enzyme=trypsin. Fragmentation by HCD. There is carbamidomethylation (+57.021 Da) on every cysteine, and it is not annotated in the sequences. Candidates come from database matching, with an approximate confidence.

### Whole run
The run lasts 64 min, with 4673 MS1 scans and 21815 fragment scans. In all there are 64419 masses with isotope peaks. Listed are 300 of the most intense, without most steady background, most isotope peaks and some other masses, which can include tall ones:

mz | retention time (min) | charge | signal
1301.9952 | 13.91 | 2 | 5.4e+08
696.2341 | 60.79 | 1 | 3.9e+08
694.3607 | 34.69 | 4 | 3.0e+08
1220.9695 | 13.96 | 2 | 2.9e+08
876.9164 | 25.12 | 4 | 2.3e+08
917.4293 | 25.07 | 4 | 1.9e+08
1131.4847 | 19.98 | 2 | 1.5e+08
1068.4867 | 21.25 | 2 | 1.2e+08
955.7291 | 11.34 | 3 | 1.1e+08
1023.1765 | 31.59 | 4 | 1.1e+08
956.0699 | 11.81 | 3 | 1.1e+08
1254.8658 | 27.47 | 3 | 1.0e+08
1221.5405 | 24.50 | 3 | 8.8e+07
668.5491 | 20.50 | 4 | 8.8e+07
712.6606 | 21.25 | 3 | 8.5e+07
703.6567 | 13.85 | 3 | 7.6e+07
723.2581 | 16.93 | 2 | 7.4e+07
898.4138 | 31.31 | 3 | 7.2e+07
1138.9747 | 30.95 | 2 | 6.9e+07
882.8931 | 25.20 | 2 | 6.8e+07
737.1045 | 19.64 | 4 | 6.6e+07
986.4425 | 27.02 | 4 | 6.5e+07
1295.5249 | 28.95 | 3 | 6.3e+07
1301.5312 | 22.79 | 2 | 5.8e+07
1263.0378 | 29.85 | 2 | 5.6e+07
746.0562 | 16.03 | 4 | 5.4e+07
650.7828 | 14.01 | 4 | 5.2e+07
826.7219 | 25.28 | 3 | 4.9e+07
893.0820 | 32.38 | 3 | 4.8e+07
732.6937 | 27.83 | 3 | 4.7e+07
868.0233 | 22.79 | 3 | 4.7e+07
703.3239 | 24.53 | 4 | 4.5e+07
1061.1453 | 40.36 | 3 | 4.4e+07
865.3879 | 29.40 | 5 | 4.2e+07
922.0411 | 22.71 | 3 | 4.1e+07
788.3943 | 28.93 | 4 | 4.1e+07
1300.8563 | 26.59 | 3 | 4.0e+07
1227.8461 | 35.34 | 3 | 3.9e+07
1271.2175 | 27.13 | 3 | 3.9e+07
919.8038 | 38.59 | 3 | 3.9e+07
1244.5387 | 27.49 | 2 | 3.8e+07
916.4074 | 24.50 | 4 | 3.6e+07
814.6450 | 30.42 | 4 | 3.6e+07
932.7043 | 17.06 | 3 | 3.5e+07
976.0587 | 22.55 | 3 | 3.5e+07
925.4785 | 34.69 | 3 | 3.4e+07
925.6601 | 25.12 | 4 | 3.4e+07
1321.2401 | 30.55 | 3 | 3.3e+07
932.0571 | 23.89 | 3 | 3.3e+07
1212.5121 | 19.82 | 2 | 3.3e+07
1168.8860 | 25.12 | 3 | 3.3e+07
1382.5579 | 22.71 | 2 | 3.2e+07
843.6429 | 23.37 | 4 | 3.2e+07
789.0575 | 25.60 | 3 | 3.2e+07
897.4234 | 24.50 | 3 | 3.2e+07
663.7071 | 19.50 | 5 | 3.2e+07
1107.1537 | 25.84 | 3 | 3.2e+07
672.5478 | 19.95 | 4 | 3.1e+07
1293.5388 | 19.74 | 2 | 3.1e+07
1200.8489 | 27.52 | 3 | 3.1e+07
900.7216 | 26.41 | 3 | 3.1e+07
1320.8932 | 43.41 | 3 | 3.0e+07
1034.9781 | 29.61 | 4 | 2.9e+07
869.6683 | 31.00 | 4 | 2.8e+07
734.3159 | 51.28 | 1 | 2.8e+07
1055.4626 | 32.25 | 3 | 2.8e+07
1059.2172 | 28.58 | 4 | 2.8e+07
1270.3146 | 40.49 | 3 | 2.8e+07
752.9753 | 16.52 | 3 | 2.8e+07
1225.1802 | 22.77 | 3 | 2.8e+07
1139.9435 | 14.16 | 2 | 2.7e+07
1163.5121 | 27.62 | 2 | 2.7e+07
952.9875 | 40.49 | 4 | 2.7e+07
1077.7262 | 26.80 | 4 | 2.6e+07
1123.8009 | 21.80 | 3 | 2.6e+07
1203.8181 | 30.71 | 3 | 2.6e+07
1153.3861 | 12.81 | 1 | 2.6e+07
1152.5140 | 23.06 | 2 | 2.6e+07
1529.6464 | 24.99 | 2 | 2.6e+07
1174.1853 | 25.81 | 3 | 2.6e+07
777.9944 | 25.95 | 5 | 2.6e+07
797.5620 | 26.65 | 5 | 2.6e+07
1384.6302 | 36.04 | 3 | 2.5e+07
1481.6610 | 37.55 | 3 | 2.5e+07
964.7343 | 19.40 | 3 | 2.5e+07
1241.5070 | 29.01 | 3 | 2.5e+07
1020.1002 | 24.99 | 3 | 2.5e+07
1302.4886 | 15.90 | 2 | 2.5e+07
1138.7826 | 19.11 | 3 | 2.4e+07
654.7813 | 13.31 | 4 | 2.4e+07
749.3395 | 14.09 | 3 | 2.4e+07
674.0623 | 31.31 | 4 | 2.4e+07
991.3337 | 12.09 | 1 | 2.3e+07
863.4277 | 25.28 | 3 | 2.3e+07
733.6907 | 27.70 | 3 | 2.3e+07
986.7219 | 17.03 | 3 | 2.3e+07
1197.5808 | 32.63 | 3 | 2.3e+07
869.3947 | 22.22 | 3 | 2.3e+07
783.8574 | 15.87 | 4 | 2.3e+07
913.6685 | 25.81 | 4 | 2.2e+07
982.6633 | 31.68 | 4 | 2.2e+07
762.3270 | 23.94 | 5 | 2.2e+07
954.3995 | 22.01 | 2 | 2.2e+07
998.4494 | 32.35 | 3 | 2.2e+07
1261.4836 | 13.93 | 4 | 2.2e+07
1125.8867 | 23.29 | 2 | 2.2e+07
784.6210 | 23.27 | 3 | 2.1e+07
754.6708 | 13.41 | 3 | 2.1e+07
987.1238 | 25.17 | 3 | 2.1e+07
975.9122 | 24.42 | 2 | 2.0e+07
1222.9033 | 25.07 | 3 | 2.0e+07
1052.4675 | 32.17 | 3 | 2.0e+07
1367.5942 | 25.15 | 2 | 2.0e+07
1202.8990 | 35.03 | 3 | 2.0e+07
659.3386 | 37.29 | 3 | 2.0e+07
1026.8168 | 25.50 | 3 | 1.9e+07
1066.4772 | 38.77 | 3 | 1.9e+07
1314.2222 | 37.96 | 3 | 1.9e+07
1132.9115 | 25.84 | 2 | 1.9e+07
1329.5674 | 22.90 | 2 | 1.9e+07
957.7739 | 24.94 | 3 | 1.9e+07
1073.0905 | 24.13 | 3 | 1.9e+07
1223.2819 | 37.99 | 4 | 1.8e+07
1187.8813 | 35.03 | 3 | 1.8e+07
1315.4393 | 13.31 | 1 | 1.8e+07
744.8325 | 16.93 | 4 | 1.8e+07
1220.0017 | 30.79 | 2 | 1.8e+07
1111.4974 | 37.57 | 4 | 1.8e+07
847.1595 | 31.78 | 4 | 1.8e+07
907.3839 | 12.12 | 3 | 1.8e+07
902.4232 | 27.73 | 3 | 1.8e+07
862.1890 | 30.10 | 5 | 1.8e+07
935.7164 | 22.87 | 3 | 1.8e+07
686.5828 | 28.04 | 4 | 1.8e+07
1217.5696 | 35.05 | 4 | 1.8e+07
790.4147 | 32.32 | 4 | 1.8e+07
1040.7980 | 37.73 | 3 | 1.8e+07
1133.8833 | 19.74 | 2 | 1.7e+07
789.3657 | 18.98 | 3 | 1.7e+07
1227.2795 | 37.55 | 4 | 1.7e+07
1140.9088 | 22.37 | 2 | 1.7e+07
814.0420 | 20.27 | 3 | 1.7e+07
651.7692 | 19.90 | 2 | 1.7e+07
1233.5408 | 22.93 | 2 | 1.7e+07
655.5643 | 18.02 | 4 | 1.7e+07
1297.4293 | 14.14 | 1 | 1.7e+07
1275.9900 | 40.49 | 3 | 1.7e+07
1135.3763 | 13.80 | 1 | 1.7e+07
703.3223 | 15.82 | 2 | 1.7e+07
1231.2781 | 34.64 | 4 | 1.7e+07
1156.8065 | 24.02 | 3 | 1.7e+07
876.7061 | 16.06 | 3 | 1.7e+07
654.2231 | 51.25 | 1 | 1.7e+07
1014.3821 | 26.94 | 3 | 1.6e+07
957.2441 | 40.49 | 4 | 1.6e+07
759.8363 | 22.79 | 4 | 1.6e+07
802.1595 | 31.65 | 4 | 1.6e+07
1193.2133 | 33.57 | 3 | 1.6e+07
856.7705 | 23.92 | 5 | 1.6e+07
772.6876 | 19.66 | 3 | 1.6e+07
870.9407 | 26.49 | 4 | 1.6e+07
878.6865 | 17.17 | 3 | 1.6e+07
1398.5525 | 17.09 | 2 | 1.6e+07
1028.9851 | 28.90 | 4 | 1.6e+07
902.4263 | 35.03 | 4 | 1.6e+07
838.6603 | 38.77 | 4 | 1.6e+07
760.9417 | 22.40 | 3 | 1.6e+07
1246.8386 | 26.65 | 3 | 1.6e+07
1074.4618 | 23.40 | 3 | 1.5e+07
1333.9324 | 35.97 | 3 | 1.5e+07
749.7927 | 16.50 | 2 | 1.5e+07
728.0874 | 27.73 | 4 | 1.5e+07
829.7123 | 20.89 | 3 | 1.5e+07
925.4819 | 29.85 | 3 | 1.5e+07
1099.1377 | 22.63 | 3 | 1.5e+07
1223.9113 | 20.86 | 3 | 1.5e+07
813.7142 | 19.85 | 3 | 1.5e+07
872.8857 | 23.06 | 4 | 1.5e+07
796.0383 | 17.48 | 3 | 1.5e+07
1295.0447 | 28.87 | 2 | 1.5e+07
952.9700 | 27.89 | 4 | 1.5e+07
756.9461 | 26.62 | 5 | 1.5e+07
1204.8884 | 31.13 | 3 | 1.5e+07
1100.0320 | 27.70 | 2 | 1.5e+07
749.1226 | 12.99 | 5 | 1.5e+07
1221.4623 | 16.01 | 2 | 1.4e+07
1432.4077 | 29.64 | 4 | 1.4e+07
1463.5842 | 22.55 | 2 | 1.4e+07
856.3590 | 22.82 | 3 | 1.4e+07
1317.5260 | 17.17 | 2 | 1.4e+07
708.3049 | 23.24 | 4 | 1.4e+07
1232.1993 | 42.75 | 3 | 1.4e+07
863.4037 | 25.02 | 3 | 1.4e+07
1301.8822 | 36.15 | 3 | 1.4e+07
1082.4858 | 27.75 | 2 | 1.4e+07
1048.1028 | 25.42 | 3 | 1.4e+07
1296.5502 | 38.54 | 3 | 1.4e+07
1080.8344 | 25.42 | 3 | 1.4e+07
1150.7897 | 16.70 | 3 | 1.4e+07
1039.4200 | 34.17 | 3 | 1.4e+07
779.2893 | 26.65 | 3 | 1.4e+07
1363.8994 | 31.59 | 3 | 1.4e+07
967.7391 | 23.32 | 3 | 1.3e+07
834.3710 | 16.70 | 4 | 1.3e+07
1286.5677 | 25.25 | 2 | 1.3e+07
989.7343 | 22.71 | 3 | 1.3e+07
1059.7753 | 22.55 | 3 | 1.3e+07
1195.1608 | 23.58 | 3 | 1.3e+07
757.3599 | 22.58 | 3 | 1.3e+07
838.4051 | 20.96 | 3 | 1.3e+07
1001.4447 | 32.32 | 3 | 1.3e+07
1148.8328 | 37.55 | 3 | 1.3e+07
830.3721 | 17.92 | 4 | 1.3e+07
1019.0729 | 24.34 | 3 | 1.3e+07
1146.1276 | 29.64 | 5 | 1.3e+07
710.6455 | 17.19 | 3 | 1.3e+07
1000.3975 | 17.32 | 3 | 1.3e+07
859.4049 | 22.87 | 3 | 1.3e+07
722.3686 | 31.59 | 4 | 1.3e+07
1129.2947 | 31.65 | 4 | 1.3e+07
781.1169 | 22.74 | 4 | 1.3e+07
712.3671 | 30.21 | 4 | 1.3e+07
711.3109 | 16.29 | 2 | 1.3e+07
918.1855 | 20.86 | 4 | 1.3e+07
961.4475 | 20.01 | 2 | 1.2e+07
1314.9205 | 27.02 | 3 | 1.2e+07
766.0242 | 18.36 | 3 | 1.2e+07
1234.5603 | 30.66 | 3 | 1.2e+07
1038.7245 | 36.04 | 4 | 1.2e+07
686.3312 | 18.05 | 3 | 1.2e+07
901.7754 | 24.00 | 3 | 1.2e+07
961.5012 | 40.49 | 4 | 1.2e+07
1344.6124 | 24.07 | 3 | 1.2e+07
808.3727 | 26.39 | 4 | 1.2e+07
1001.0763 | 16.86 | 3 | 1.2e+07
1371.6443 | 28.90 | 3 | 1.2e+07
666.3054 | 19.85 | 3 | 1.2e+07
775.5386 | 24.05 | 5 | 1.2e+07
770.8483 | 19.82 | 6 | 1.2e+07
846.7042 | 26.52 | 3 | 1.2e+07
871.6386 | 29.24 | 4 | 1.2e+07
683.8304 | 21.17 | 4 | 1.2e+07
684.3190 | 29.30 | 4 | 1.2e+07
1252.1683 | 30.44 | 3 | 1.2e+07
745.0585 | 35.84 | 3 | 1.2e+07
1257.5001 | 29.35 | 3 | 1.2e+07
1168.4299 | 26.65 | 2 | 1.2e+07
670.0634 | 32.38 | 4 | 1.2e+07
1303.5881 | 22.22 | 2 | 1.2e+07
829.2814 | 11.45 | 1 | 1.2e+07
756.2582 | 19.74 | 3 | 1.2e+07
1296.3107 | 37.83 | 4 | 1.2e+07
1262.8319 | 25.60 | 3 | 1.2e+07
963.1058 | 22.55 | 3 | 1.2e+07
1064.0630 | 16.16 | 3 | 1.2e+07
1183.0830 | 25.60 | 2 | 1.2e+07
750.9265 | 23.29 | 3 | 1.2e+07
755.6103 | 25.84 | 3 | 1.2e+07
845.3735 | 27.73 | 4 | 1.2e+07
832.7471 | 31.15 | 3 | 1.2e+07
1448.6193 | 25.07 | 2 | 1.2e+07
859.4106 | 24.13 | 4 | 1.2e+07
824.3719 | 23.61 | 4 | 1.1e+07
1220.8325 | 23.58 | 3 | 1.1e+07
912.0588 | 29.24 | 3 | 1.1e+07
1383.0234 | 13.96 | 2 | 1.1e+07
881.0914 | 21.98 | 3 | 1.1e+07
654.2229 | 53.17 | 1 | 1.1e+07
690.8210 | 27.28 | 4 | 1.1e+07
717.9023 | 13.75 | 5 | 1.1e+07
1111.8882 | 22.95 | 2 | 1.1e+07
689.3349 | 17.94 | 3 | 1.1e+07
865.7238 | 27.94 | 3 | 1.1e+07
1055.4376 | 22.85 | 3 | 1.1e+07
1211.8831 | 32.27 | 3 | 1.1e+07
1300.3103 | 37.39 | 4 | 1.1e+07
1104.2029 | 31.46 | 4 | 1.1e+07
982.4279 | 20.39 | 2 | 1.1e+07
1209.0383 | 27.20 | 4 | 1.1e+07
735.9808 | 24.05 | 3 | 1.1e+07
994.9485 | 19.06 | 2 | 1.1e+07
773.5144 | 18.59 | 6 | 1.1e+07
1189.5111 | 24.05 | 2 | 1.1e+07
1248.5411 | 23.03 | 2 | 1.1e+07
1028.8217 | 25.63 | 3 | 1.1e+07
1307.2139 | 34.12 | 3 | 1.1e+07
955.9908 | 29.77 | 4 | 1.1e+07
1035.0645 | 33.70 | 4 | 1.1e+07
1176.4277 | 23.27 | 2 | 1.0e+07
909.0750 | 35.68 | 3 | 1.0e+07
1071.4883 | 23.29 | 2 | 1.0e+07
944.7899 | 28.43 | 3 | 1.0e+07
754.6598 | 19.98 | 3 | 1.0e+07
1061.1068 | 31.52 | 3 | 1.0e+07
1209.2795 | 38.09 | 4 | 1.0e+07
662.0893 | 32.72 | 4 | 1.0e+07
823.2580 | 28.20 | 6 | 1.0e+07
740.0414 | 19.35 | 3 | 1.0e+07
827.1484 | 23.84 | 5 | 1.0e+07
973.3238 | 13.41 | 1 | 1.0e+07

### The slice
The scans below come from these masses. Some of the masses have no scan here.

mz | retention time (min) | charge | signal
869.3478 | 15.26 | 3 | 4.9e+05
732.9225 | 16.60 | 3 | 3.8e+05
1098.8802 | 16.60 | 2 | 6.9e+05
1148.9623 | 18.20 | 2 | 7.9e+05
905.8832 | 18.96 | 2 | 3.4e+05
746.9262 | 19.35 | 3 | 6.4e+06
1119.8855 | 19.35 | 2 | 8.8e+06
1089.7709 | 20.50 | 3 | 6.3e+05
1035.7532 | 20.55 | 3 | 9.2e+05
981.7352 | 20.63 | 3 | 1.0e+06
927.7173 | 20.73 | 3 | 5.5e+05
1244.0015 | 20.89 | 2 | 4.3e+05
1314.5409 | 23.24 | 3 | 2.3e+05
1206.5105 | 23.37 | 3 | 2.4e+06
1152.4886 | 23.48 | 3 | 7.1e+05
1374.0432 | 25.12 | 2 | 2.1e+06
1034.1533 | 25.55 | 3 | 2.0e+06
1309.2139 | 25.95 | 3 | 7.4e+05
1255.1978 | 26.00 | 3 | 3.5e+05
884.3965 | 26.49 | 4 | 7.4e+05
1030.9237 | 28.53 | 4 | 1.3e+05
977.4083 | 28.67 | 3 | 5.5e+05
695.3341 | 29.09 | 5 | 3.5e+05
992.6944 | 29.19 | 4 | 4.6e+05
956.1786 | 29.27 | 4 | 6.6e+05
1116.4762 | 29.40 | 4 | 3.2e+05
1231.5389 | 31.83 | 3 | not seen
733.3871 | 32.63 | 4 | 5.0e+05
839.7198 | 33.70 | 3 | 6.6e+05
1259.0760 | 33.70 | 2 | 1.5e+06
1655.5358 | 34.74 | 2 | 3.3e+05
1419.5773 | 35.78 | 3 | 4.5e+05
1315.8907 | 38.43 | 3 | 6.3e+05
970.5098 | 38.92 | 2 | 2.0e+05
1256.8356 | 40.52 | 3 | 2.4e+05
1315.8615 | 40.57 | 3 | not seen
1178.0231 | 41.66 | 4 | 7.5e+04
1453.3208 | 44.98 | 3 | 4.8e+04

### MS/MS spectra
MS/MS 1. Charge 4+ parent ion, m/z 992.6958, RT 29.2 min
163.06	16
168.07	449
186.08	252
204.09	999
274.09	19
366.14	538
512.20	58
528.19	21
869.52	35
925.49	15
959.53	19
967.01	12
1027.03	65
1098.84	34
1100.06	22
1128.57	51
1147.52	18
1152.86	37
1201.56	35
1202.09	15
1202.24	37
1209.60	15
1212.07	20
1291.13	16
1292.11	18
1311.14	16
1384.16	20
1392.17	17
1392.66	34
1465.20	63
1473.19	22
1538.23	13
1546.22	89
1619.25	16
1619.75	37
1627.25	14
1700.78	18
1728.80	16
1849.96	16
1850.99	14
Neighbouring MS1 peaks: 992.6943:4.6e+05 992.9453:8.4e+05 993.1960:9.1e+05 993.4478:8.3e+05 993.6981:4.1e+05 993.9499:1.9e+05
Rank 1: none found

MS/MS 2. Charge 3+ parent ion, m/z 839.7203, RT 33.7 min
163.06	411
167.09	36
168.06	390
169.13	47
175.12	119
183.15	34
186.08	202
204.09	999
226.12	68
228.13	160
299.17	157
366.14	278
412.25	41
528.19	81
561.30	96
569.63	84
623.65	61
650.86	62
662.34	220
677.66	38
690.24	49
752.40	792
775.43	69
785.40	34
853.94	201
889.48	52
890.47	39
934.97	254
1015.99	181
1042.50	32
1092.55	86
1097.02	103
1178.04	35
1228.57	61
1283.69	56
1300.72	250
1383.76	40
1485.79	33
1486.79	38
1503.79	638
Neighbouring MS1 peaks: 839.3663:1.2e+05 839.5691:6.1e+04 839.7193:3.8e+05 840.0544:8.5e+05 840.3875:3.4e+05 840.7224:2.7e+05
Rank 1: LNAIN[+1216.4229]ITSALDR 0.90
Peak assignments:
175.12,y1
561.30,y5
662.34,y6
775.43,y7
228.13,b2
299.17,b3
412.25,b4
168.06,HexNAc-2H2O
186.08,HexNAc-H2O
204.09,HexNAc
366.14,HexHexNAc
528.19,Hex2HexNAc
569.63,Y2+++
623.65,Y3+++
650.86,Y0++
677.66,Y4+++
752.40,Y1++
853.94,Y2++
934.97,Y3++
1015.99,Y4++
1097.02,Y5++
1300.72,Y0
1503.79,Y1

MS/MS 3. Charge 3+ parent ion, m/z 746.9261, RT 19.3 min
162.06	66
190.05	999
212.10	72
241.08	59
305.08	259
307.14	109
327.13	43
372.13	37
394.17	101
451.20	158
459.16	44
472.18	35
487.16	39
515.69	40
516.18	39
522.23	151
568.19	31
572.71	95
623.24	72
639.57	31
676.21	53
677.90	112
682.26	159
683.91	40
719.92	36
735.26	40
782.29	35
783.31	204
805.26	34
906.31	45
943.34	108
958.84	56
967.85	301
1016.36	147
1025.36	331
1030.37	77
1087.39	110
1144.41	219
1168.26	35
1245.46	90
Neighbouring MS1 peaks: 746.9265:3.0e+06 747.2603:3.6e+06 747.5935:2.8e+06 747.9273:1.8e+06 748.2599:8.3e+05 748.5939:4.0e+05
Rank 1: [+42.0106]-M[+15.9949]DPNCSCATGGSCTCAGSCK 0.99
Peak assignments:
307.14,y2
394.17,y3
451.20,y4
522.23,y5
682.26,y6
783.31,y7
943.34,y8
472.18,y8++
1030.37,y9
515.69,y9++
1087.39,y10
1144.41,y11
572.71,y11++
1245.46,y12
623.24,y12++
782.29,y15++
967.85,y18++
1025.36,y19++
683.91,y19+++
190.05,b1
305.08,b2
676.21,b5
958.84,y18-H2O++
1016.36,y19-H2O++
241.08,b2-CH4SO
162.06,a1
212.10,internal PN
327.13,internal DPN
372.13,internal PNC
459.16,internal PNCS
487.16,internal DPNC

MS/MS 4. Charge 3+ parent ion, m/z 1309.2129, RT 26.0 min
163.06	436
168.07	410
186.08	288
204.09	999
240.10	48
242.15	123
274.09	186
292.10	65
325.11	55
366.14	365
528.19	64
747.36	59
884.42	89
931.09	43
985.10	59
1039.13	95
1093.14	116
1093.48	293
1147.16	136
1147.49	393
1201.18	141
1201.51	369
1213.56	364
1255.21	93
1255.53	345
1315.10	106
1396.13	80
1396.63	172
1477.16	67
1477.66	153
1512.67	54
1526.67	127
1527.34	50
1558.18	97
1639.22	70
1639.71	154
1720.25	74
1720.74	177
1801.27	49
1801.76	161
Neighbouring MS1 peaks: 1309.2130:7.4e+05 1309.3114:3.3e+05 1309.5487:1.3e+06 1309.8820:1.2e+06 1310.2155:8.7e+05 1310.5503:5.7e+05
Rank 1: unidentified

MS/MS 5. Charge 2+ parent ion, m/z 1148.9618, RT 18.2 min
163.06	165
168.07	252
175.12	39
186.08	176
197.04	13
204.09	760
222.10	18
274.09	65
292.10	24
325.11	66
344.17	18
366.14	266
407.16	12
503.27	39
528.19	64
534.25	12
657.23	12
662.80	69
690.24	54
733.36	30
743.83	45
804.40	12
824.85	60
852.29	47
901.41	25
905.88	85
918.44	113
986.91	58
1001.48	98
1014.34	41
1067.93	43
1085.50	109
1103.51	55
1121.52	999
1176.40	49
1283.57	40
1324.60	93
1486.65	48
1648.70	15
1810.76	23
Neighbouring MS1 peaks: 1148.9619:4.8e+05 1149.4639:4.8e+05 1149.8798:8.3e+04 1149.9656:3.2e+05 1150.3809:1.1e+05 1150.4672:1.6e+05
Rank 1: NATEAAWR with an N-glycan of about 1378 Da, composition not settled 0.90
Peak assignments:
175.12,y1
503.27,y4
733.36,y6
804.40,y7
344.17,y2-NH3
168.07,HexNAc-2H2O
186.08,HexNAc-H2O
204.09,HexNAc
366.14,HexHexNAc
528.19,Hex2HexNAc
662.80,Y2++
743.83,Y3++
824.85,Y4++
905.88,Y5++
918.44,Y0
1121.52,Y1
1324.60,Y2
1486.65,Y3
1648.70,Y4
1810.76,Y5

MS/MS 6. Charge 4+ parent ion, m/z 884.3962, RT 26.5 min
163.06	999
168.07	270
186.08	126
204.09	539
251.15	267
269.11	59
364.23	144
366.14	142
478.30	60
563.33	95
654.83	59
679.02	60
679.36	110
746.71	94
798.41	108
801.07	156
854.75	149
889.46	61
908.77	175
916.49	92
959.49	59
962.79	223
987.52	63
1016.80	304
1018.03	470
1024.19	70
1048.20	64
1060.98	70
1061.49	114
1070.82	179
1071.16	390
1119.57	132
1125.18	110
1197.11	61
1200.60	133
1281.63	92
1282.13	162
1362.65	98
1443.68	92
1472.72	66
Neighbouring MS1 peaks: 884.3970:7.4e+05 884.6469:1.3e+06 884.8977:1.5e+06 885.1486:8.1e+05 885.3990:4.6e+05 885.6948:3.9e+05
Rank 1: LHIAQPEN[+1702.5813]NTHVALFK 0.90
Peak assignments:
478.30,y4
251.15,b2
364.23,b3
563.33,b5
168.07,HexNAc-2H2O
186.08,HexNAc-H2O
204.09,HexNAc
366.14,HexHexNAc
679.02,Y1+++
746.71,Y2+++
854.75,Y4+++
908.77,Y5+++
916.49,Y0++
1018.03,Y1++
1119.57,Y2++
1200.60,Y3++
1281.63,Y4++
1362.65,Y5++
679.36,Y1+++ isotope
1282.13,Y4++ isotope

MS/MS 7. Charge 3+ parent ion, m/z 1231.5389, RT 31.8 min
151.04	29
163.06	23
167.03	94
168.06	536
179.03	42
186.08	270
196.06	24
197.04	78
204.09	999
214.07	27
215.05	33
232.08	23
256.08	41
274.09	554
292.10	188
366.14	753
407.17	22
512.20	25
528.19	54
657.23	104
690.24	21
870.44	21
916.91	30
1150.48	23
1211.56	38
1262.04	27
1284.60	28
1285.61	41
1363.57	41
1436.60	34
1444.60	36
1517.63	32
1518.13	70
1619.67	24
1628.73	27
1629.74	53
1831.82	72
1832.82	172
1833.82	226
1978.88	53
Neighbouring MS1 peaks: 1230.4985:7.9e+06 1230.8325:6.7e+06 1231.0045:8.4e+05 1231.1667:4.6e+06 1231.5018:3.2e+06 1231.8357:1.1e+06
Rank 1: EHPSSSMPFAECPPEGCLASPAAAPEDGPQTQSPR 0.60
Peak assignments:
870.44,y8
1211.56,y11

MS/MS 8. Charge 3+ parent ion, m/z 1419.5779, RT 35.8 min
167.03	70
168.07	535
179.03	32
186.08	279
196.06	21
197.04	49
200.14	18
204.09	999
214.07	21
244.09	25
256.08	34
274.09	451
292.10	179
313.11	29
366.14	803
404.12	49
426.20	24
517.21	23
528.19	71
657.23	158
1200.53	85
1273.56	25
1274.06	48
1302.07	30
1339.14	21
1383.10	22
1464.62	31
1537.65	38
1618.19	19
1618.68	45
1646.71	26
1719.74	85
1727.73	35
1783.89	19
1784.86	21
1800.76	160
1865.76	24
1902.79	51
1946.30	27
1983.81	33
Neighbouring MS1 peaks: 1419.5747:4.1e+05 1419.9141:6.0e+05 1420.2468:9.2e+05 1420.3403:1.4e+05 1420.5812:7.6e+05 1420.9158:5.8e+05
Rank 1: unidentified

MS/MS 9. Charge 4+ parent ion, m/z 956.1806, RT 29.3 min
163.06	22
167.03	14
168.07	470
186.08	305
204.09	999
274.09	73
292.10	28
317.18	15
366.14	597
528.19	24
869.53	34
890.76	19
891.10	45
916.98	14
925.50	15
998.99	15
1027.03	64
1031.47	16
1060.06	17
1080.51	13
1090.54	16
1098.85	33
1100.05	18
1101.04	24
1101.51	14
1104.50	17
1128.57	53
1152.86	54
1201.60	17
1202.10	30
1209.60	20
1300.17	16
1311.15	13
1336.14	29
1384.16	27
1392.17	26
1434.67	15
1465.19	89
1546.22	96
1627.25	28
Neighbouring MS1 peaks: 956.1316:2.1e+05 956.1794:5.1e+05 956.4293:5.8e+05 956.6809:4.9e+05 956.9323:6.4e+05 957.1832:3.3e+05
Rank 1: no confident match

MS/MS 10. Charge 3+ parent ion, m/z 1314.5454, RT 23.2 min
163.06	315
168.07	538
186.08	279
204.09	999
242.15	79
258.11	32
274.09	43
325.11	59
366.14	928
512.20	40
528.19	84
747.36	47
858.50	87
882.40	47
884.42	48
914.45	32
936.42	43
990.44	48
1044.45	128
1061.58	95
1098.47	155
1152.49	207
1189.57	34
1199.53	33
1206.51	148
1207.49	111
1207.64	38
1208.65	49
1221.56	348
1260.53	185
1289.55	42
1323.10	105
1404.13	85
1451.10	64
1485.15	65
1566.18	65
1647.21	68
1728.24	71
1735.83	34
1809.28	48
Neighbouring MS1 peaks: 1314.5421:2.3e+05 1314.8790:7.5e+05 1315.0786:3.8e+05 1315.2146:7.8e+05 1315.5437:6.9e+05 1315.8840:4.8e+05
Rank 1: unassigned

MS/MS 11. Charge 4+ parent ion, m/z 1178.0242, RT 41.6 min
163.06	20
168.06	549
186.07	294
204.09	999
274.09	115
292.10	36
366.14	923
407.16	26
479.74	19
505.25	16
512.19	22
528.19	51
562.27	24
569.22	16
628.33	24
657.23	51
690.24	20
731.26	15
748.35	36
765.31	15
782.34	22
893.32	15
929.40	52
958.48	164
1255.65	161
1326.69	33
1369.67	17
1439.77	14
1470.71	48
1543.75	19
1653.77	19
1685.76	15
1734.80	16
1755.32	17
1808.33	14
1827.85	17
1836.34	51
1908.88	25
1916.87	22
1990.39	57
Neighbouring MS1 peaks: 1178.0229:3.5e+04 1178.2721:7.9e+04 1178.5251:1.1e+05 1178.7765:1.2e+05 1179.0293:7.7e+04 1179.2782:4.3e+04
Rank 1: NPNNDQVFPNGTLAPSIPIWGGSWR with an N-glycan of about 1972 Da, composition not settled 0.90
Peak assignments:
505.25,y4
562.27,y5
748.35,y6
958.48,y8
479.74,y8++
1255.65,y11
628.33,y11++
1326.69,y12
1439.77,y13
782.34,b7
929.40,b8
765.31,b7-NH3
168.06,HexNAc-2H2O
186.07,HexNAc-H2O
204.09,HexNAc
366.14,HexHexNAc
512.19,HexHexNAcFuc
528.19,Hex2HexNAc
1470.71,Y1++
1543.75,Y1+Fuc++

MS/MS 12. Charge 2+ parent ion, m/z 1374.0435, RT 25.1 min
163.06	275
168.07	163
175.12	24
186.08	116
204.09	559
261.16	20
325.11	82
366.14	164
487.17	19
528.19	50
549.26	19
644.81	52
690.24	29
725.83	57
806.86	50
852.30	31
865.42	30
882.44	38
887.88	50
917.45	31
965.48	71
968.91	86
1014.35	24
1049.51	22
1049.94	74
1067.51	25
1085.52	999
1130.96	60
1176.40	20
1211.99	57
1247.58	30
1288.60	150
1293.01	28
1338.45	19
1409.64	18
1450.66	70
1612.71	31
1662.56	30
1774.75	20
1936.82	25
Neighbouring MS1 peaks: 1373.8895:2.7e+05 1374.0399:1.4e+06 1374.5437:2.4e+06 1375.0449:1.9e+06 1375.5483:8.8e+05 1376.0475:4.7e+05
Rank 1: LFFEGN[+1864.6342]R 0.90
Peak assignments:
175.12,y1
261.16,b2
168.07,HexNAc-2H2O
186.08,HexNAc-H2O
204.09,HexNAc
366.14,HexHexNAc
528.19,Hex2HexNAc
644.81,Y2++
725.83,Y3++
806.86,Y4++
882.44,Y0
887.88,Y5++
1085.52,Y1
1288.60,Y2
1450.66,Y3
1612.71,Y4
1774.75,Y5

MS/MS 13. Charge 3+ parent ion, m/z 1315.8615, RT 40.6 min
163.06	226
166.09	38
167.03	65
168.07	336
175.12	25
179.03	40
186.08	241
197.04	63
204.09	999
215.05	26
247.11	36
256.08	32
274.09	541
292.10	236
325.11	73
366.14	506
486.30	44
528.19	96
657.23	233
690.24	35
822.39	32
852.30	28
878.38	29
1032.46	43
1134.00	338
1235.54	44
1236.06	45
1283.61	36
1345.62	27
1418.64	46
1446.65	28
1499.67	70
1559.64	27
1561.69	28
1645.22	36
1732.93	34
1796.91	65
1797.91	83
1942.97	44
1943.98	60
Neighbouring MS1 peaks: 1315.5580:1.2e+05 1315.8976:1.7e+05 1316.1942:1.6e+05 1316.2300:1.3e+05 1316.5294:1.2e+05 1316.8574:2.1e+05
Rank 1: unassigned

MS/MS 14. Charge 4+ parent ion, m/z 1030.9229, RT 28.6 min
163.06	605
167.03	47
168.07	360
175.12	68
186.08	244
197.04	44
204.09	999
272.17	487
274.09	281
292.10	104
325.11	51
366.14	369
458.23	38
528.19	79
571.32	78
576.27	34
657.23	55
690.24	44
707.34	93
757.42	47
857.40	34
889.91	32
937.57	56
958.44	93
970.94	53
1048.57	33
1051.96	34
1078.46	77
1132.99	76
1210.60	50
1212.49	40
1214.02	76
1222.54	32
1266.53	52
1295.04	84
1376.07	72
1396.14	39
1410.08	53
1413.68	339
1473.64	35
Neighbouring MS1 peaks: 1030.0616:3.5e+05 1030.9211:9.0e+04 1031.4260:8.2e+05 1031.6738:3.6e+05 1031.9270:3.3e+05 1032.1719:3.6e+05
Rank 1: not identified

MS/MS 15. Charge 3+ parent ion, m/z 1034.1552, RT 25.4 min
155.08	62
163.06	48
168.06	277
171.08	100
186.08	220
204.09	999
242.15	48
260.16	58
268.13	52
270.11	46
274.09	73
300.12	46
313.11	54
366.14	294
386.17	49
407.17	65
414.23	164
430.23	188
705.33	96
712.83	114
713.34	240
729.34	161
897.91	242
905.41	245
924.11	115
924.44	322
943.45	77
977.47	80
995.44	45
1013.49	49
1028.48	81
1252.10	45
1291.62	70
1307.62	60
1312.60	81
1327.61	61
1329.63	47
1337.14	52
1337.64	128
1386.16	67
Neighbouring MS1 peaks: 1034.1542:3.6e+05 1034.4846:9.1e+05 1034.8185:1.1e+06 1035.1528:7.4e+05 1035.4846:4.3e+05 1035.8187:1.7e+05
Rank 1: GDTGPP[+15.9949]GPQGLQGLP[+15.9949]GTGGPP[+15.9949]GENGKP[+15.9949]GEP[+15.9949]GP[+15.9949]K 0.35
Peak assignments:
260.16,y2
430.23,y4
729.34,y7
1327.61,y13
712.83,y14++
905.41,y19++
1252.10,y26++
1337.14,y28++
1291.62,b14
242.15,y2-H2O
313.11,b4-H2O
268.13,internal GPP[+15.9949]
300.12,internal P[+15.9949]GE
386.17,internal P[+15.9949]GTGG
1337.64,y28++ isotope

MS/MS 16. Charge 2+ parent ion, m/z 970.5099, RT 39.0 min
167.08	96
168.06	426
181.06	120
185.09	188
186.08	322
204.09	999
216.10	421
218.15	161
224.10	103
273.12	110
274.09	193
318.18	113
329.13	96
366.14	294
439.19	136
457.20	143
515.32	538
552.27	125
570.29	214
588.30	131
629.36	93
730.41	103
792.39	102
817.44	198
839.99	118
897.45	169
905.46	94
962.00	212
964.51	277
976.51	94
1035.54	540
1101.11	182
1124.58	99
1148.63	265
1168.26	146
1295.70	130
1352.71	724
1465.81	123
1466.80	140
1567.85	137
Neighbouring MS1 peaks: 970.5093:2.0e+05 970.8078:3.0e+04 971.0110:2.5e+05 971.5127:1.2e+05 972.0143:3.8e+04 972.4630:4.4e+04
Rank 1: SQGTTIGFIAFSTNPSLAK 0.99
Peak assignments:
218.15,y2
515.32,y5
629.36,y6
730.41,y7
817.44,y8
964.51,y9
1035.54,y10
1148.63,y11
1295.70,y12
1352.71,y13
1465.81,y14
216.10,b2
273.12,b3
588.30,b6
792.39,b8
905.46,b9
976.51,b10
457.20,b5-H2O
570.29,b6-H2O
962.00,precursor-NH3++
167.08,internal PS-H2O
185.09,internal PS
318.18,internal IGF
1466.80,y14 isotope

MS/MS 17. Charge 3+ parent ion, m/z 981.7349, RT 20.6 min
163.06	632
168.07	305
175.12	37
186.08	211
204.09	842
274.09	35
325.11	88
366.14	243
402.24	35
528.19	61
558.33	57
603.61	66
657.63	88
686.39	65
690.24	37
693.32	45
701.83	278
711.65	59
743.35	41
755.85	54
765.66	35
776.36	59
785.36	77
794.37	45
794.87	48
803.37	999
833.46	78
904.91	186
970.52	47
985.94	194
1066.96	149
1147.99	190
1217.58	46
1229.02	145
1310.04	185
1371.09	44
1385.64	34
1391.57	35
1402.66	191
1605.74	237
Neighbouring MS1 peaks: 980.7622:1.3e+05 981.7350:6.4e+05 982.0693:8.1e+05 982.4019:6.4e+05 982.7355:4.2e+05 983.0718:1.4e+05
Rank 1: NASCHFQGVINR carrying about 1541 Da of N-glycan of unsettled composition 0.90
Peak assignments:
175.12,y1
402.24,y3
558.33,y5
686.39,y6
833.46,y7
970.52,y8
1217.58,y10
168.07,HexNAc-2H2O
186.08,HexNAc-H2O
204.09,HexNAc
366.14,HexHexNAc
528.19,Hex2HexNAc
603.61,Y2+++
657.63,Y3+++
701.83,Y0++
711.65,Y4+++
765.66,Y5+++
803.37,Y1++
904.91,Y2++
985.94,Y3++
1066.96,Y4++
1147.99,Y5++
1402.66,Y0
1605.74,Y1

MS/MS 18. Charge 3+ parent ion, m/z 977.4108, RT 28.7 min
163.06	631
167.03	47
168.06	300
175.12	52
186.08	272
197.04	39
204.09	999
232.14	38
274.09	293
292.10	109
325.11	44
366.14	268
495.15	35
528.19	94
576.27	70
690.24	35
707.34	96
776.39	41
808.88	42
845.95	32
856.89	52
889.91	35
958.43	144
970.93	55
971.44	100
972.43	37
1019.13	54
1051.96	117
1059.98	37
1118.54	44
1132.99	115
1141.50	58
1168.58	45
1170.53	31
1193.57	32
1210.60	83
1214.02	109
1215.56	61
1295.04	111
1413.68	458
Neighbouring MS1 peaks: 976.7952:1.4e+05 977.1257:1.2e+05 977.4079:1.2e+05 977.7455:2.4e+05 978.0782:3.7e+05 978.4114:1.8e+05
Rank 1: NM[+15.9949]SFVNDLTVTQDGR carrying about 1216 Da of N-glycan of unsettled composition, taking the precursor as the M+1 isotope peak 0.90
Peak assignments:
175.12,y1
232.14,y2
576.27,y5
776.39,y7
1118.54,y10
168.06,HexNAc-2H2O
186.08,HexNAc-H2O
204.09,HexNAc
366.14,HexHexNAc
528.19,Hex2HexNAc
856.89,Y0++
958.43,Y1++
1059.98,Y2++

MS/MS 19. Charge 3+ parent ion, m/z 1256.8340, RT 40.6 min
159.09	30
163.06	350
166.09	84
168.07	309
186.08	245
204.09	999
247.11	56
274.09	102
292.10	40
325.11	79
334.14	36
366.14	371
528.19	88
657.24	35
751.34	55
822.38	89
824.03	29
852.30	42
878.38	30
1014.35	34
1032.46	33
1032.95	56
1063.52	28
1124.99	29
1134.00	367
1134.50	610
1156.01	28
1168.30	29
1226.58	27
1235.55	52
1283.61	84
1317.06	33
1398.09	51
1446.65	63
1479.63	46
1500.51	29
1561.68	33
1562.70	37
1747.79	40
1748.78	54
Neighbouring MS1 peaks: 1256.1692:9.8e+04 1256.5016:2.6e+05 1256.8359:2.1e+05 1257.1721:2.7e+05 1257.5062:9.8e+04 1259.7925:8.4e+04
Rank 1: unassigned

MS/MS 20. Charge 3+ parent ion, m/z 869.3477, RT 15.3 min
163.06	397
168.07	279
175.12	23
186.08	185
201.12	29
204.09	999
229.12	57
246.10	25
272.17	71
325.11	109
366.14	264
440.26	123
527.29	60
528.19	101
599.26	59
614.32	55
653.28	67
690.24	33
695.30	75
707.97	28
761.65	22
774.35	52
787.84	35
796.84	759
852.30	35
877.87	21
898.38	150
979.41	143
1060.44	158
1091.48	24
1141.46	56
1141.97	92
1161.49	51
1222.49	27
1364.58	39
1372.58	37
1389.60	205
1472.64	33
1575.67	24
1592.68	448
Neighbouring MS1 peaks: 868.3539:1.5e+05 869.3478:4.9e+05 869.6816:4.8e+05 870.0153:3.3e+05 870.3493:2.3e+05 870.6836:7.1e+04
Rank 1: VESGEN[+1216.4229]CSSPAPR 0.90
Peak assignments:
175.12,y1
272.17,y2
440.26,y4
527.29,y5
614.32,y6
774.35,y7
1161.49,y11
229.12,b2
201.12,a2
168.07,HexNAc-2H2O
186.08,HexNAc-H2O
204.09,HexNAc
366.14,HexHexNAc
528.19,Hex2HexNAc
599.26,Y2+++
653.28,Y3+++
695.30,Y0++
796.84,Y1++
898.38,Y2++
979.41,Y3++
1060.44,Y4++
1141.46,Y5++
1389.60,Y0
1592.68,Y1

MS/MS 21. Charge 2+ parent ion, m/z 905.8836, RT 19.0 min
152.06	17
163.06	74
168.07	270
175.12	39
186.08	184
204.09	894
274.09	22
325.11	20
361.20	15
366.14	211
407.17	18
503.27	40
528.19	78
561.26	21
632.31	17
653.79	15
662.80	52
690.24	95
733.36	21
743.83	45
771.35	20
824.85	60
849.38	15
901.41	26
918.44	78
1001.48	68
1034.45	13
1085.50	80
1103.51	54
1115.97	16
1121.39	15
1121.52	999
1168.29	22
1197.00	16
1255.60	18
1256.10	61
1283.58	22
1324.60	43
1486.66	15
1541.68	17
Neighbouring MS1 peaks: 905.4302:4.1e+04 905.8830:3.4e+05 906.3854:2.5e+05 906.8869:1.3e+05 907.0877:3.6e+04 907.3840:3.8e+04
Rank 1: N[+892.3172]ATEAAWR 0.90
Peak assignments:
175.12,y1
361.20,y2
503.27,y4
632.31,y5
733.36,y6
168.07,HexNAc-2H2O
186.08,HexNAc-H2O
204.09,HexNAc
366.14,HexHexNAc
528.19,Hex2HexNAc
561.26,Y1++
662.80,Y2++
743.83,Y3++
824.85,Y4++
918.44,Y0
1121.52,Y1
1324.60,Y2
1486.66,Y3

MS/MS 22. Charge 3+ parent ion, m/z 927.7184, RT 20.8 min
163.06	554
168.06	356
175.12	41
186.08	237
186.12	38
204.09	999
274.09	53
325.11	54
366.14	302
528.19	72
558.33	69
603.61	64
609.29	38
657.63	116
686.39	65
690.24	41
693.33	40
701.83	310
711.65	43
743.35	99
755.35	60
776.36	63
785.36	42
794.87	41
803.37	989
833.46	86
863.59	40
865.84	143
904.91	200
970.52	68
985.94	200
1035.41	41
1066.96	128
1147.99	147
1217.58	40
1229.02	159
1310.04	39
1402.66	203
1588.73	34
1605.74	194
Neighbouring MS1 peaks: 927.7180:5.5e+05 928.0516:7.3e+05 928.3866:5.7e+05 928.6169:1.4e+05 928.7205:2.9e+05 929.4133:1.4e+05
Rank 1: NASCHFQGVINR plus an N-glycan near 1378 Da; its composition is open 0.90
Peak assignments:
175.12,y1
558.33,y5
686.39,y6
833.46,y7
970.52,y8
1217.58,y10
609.29,y10++
168.06,HexNAc-2H2O
186.08,HexNAc-H2O
204.09,HexNAc
366.14,HexHexNAc
528.19,Hex2HexNAc
603.61,Y2+++
657.63,Y3+++
701.83,Y0++
711.65,Y4+++
803.37,Y1++
904.91,Y2++
985.94,Y3++
1066.96,Y4++
1147.99,Y5++
1402.66,Y0
1605.74,Y1

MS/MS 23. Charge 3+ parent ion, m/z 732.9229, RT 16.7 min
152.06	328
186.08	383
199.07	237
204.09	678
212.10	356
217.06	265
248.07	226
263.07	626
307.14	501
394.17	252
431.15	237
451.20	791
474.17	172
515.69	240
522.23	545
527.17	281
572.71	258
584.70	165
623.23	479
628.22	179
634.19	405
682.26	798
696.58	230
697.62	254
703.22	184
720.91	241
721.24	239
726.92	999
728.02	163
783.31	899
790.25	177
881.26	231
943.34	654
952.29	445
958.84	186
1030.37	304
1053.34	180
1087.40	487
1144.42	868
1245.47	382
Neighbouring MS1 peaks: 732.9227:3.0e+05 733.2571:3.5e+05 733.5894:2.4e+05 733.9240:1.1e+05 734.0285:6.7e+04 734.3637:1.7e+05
Against scan 3, the neutral mass is about 42.01 Da lighter. Recurring here: that scan's y8, y9, y9++, y10, y11, y11++, y12 and y12++. Moved by the same mass: that scan's b2 to 263.07, b5 to 634.19.
Rank 1: M[+15.9949]DPNCSCATGGSCTCAGSCK 0.99
Peak assignments:
307.14,y2
394.17,y3
451.20,y4
522.23,y5
682.26,y6
783.31,y7
943.34,y8
1030.37,y9
515.69,y9++
1087.40,y10
1144.42,y11
572.71,y11++
1245.47,y12
623.23,y12++
263.07,b2
474.17,b4
634.19,b5
881.26,b7
952.29,b8
1053.34,b9
958.84,y18-H2O++
199.07,b2-CH4SO
703.22,b6-H2O
726.92,precursor-H2O+++
212.10,internal PN
248.07,internal CS

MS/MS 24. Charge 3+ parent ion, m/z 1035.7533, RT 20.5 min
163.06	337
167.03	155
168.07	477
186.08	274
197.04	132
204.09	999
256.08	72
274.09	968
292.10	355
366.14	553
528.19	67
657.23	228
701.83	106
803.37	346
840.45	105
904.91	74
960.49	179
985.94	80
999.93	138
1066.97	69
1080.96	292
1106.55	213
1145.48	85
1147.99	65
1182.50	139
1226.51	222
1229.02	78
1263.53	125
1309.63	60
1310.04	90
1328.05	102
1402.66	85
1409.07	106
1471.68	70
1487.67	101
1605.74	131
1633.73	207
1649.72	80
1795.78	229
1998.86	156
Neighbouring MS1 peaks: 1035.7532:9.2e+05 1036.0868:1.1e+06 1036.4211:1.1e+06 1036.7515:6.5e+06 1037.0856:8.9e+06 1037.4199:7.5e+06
Rank 1: unassigned

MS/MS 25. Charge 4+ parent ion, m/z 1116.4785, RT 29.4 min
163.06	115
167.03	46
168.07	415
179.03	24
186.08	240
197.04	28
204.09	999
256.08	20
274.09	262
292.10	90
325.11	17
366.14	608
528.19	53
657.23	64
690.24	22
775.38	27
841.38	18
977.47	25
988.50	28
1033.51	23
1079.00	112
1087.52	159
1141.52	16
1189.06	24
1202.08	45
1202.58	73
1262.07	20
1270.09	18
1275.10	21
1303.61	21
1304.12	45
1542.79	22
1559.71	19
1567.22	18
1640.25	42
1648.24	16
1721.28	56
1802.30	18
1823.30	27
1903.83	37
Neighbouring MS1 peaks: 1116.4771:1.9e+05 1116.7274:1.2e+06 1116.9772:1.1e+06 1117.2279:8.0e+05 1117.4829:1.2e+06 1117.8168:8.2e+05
Rank 1: not identified

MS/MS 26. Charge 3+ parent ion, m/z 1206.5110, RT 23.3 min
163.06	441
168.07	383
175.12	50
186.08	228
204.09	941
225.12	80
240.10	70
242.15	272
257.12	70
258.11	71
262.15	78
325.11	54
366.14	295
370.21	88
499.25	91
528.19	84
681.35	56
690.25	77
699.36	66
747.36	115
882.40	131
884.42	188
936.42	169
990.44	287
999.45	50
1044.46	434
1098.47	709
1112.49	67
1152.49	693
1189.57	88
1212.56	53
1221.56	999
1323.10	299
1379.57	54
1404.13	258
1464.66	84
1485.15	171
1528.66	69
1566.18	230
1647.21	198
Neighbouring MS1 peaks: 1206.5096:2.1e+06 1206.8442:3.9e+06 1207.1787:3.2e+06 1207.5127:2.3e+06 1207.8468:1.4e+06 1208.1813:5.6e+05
Rank 1: IQQESLGSAPLM[+15.9949]GDDHPN[+1378.4757]ASR 0.90
Peak assignments:
175.12,y1
262.15,y2
681.35,y6
999.45,y19++
242.15,b2
370.21,b3
499.25,b4
699.36,b6
990.44,y19-H2O++
225.12,b2-NH3
168.07,HexNAc-2H2O
186.08,HexNAc-H2O
204.09,HexNAc
366.14,HexHexNAc
528.19,Hex2HexNAc
882.40,Y2+++
936.42,Y3+++
1044.46,Y5+++
1221.56,Y1++
1323.10,Y2++
1404.13,Y3++
1485.15,Y4++
1566.18,Y5++
240.10,internal QE-H2O
257.12,internal QQ
258.11,internal QE

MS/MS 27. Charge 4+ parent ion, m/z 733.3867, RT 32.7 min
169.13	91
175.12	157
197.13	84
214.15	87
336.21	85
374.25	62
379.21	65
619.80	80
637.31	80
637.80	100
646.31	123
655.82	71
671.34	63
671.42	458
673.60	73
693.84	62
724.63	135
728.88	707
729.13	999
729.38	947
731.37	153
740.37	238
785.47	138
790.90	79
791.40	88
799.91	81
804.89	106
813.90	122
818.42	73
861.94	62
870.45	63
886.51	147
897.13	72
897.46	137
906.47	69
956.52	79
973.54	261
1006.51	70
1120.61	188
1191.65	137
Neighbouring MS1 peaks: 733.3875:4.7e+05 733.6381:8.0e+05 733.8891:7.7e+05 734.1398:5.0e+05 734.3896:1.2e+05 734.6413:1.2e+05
Rank 1: QLHYVGHSQGTTIGFIAFSTNPSLAKR 0.90
Peak assignments:
175.12,y1
374.25,y3
671.42,y6
336.21,y6++
785.47,y7
886.51,y8
973.54,y9
1120.61,y10
1191.65,y11
897.13,y25+++
379.21,b3
740.37,b14++
813.90,b15++
870.45,b16++
956.52,y9-NH3
646.31,b12-H2O++
731.37,b14-H2O++
804.89,b15-H2O++
861.94,b16-NH3++
214.15,a2
728.88,precursor-H2O++++
729.13,precursor-NH3++++
729.38,precursor-NH3++++ isotope
897.46,y25+++ isotope

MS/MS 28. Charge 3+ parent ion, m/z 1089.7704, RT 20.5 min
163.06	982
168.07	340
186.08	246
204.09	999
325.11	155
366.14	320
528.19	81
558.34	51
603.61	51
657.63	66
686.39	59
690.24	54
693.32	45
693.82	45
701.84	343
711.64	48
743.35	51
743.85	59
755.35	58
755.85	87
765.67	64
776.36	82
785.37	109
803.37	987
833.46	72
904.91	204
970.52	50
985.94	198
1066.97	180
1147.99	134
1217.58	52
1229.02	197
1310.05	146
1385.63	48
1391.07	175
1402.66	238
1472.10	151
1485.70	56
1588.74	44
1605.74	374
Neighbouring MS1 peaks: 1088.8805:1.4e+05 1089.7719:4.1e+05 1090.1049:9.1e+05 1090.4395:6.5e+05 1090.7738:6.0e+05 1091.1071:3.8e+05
Rank 1: NASCHFQGVINR, glycosylated (about 1865 Da of glycan, composition uncertain) 0.90
Peak assignments:
558.34,y5
686.39,y6
833.46,y7
970.52,y8
1217.58,y10
168.07,HexNAc-2H2O
186.08,HexNAc-H2O
204.09,HexNAc
366.14,HexHexNAc
528.19,Hex2HexNAc
603.61,Y2+++
657.63,Y3+++
701.84,Y0++
711.64,Y4+++
765.67,Y5+++
803.37,Y1++
904.91,Y2++
985.94,Y3++
1066.97,Y4++
1147.99,Y5++
1402.66,Y0
1605.74,Y1

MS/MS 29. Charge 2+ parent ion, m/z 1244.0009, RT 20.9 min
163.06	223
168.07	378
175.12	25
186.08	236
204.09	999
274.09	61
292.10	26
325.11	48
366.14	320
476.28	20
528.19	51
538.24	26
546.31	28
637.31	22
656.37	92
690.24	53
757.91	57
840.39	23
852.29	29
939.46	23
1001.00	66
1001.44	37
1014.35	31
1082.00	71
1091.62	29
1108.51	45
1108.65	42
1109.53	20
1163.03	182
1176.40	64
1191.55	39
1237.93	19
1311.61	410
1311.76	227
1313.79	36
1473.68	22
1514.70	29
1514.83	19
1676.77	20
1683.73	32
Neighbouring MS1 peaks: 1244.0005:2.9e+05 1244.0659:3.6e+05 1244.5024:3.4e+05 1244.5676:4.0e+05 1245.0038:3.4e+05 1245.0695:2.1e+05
Rank 1: GCMANVTVTR with an N-glycan of about 1378 Da, composition not settled 0.90
Peak assignments:
175.12,y1
476.28,y4
168.07,HexNAc-2H2O
186.08,HexNAc-H2O
204.09,HexNAc
366.14,HexHexNAc
528.19,Hex2HexNAc
1108.51,Y0
1311.61,Y1
1514.70,Y2

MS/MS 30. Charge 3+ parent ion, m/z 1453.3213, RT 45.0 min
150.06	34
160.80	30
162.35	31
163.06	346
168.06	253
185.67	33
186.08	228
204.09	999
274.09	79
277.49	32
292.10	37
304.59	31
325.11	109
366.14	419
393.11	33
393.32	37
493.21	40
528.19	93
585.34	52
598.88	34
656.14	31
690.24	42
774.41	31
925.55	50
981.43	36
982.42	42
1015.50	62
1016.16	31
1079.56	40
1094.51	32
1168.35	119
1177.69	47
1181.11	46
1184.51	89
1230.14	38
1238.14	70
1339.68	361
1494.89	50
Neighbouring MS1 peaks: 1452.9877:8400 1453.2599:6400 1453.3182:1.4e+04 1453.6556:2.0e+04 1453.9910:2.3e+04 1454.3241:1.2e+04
Rank 1: GLFPAVLNLASNALITTNATCGEK with an N-glycan of about 1882 Da, composition not settled, taking the precursor as the M+1 isotope peak 0.90
Peak assignments:
493.21,y4
981.43,y9
1094.51,y10
1079.56,y21++
585.34,b6
925.55,b9
1494.89,b15
168.06,HexNAc-2H2O
186.08,HexNAc-H2O
204.09,HexNAc
274.09,NeuAc-H2O
292.10,NeuAc
366.14,HexHexNAc
528.19,Hex2HexNAc
1238.14,Y0++
1339.68,Y1++

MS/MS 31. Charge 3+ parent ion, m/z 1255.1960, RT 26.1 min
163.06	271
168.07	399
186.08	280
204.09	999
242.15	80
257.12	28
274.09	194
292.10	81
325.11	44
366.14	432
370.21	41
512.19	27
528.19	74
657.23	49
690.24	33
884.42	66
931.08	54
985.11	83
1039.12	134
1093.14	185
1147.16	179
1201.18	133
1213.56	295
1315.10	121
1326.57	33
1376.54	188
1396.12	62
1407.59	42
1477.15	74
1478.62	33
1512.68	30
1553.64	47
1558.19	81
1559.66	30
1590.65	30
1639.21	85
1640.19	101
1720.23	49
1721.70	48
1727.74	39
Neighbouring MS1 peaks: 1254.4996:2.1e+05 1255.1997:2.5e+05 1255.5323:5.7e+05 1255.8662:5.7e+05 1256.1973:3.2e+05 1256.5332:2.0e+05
Rank 1: no reliable match

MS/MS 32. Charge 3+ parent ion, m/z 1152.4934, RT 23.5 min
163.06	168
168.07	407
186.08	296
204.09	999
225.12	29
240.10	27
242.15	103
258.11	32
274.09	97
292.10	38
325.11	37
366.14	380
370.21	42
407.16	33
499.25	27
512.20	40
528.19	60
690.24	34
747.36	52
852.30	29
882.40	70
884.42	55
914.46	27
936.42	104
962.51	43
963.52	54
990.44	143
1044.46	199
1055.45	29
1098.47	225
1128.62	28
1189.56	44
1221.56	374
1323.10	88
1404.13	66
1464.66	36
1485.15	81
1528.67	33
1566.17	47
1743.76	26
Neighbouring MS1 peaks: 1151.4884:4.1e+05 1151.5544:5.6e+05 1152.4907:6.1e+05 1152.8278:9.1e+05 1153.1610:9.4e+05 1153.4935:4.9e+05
Rank 1: IQQESLGSAPLM[+15.9949]GDDHPNASR plus an N-glycan near 1216 Da; its composition is open 0.90
Peak assignments:
242.15,b2
370.21,b3
499.25,b4
914.46,b9
990.44,y19-H2O++
225.12,b2-NH3
168.07,HexNAc-2H2O
186.08,HexNAc-H2O
204.09,HexNAc
366.14,HexHexNAc
528.19,Hex2HexNAc
882.40,Y2+++
936.42,Y3+++
1044.46,Y5+++
1221.56,Y1++
1323.10,Y2++
1404.13,Y3++
1485.15,Y4++
1566.17,Y5++
240.10,internal QE-H2O
258.11,internal QE

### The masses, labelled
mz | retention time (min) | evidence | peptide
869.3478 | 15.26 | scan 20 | VESGEN[+1216.4229]CSSPAPR
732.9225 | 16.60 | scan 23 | M[+15.9949]DPNCSCATGGSCTCAGSCK
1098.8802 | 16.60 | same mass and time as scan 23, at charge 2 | M[+15.9949]DPNCSCATGGSCTCAGSCK
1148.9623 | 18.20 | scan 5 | NATEAAWR carrying about 1378 Da of N-glycan of unsettled composition
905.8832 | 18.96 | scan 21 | N[+892.3172]ATEAAWR
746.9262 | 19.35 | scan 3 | [+42.0106]-M[+15.9949]DPNCSCATGGSCTCAGSCK
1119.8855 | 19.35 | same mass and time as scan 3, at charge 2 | [+42.0106]-M[+15.9949]DPNCSCATGGSCTCAGSCK
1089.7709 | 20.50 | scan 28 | NASCHFQGVINR with an N-glycan of about 1865 Da, composition not settled
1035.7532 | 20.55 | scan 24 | unassigned
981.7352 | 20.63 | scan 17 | NASCHFQGVINR plus an N-glycan near 1541 Da; its composition is open
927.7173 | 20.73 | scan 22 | NASCHFQGVINR, glycosylated (about 1378 Da of glycan, composition uncertain)
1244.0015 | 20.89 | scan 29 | GCMANVTVTR plus an N-glycan near 1378 Da; its composition is open
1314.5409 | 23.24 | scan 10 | unassigned
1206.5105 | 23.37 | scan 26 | IQQESLGSAPLM[+15.9949]GDDHPN[+1378.4757]ASR
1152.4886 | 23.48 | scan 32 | IQQESLGSAPLM[+15.9949]GDDHPNASR with an N-glycan of about 1216 Da, composition not settled
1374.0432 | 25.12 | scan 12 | LFFEGN[+1864.6342]R
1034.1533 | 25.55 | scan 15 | GDTGPP[+15.9949]GPQGLQGLP[+15.9949]GTGGPP[+15.9949]GENGKP[+15.9949]GEP[+15.9949]GP[+15.9949]K (only a guess)
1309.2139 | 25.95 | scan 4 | unassigned
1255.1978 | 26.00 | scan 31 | unassigned
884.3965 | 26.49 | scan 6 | LHIAQPEN[+1702.5813]NTHVALFK
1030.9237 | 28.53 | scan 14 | unassigned
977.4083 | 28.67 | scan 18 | NM[+15.9949]SFVNDLTVTQDGR carrying about 1216 Da of N-glycan of unsettled composition, taking the precursor as the M+1 isotope peak
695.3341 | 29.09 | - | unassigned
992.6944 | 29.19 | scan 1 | unassigned
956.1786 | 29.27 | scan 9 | unassigned
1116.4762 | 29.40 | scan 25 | unassigned
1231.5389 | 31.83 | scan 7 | EHPSSSMPFAECPPEGCLASPAAAPEDGPQTQSPR (uncertain)
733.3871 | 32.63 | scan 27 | QLHYVGHSQGTTIGFIAFSTNPSLAKR
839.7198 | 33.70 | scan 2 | LNAIN[+1216.4229]ITSALDR
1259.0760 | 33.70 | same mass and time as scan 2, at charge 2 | LNAIN[+1216.4229]ITSALDR
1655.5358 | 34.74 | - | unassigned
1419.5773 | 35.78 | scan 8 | unassigned
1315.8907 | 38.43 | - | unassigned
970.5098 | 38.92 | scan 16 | SQGTTIGFIAFSTNPSLAK
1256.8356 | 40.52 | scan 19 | unassigned
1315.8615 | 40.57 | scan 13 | unassigned
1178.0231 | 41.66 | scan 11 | NPNNDQVFPNGTLAPSIPIWGGSWR plus an N-glycan near 1972 Da; its composition is open
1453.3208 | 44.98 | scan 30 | GLFPAVLNLASNALITTNATCGEK plus an N-glycan near 1882 Da; its composition is open, taking the precursor as the M+1 isotope peak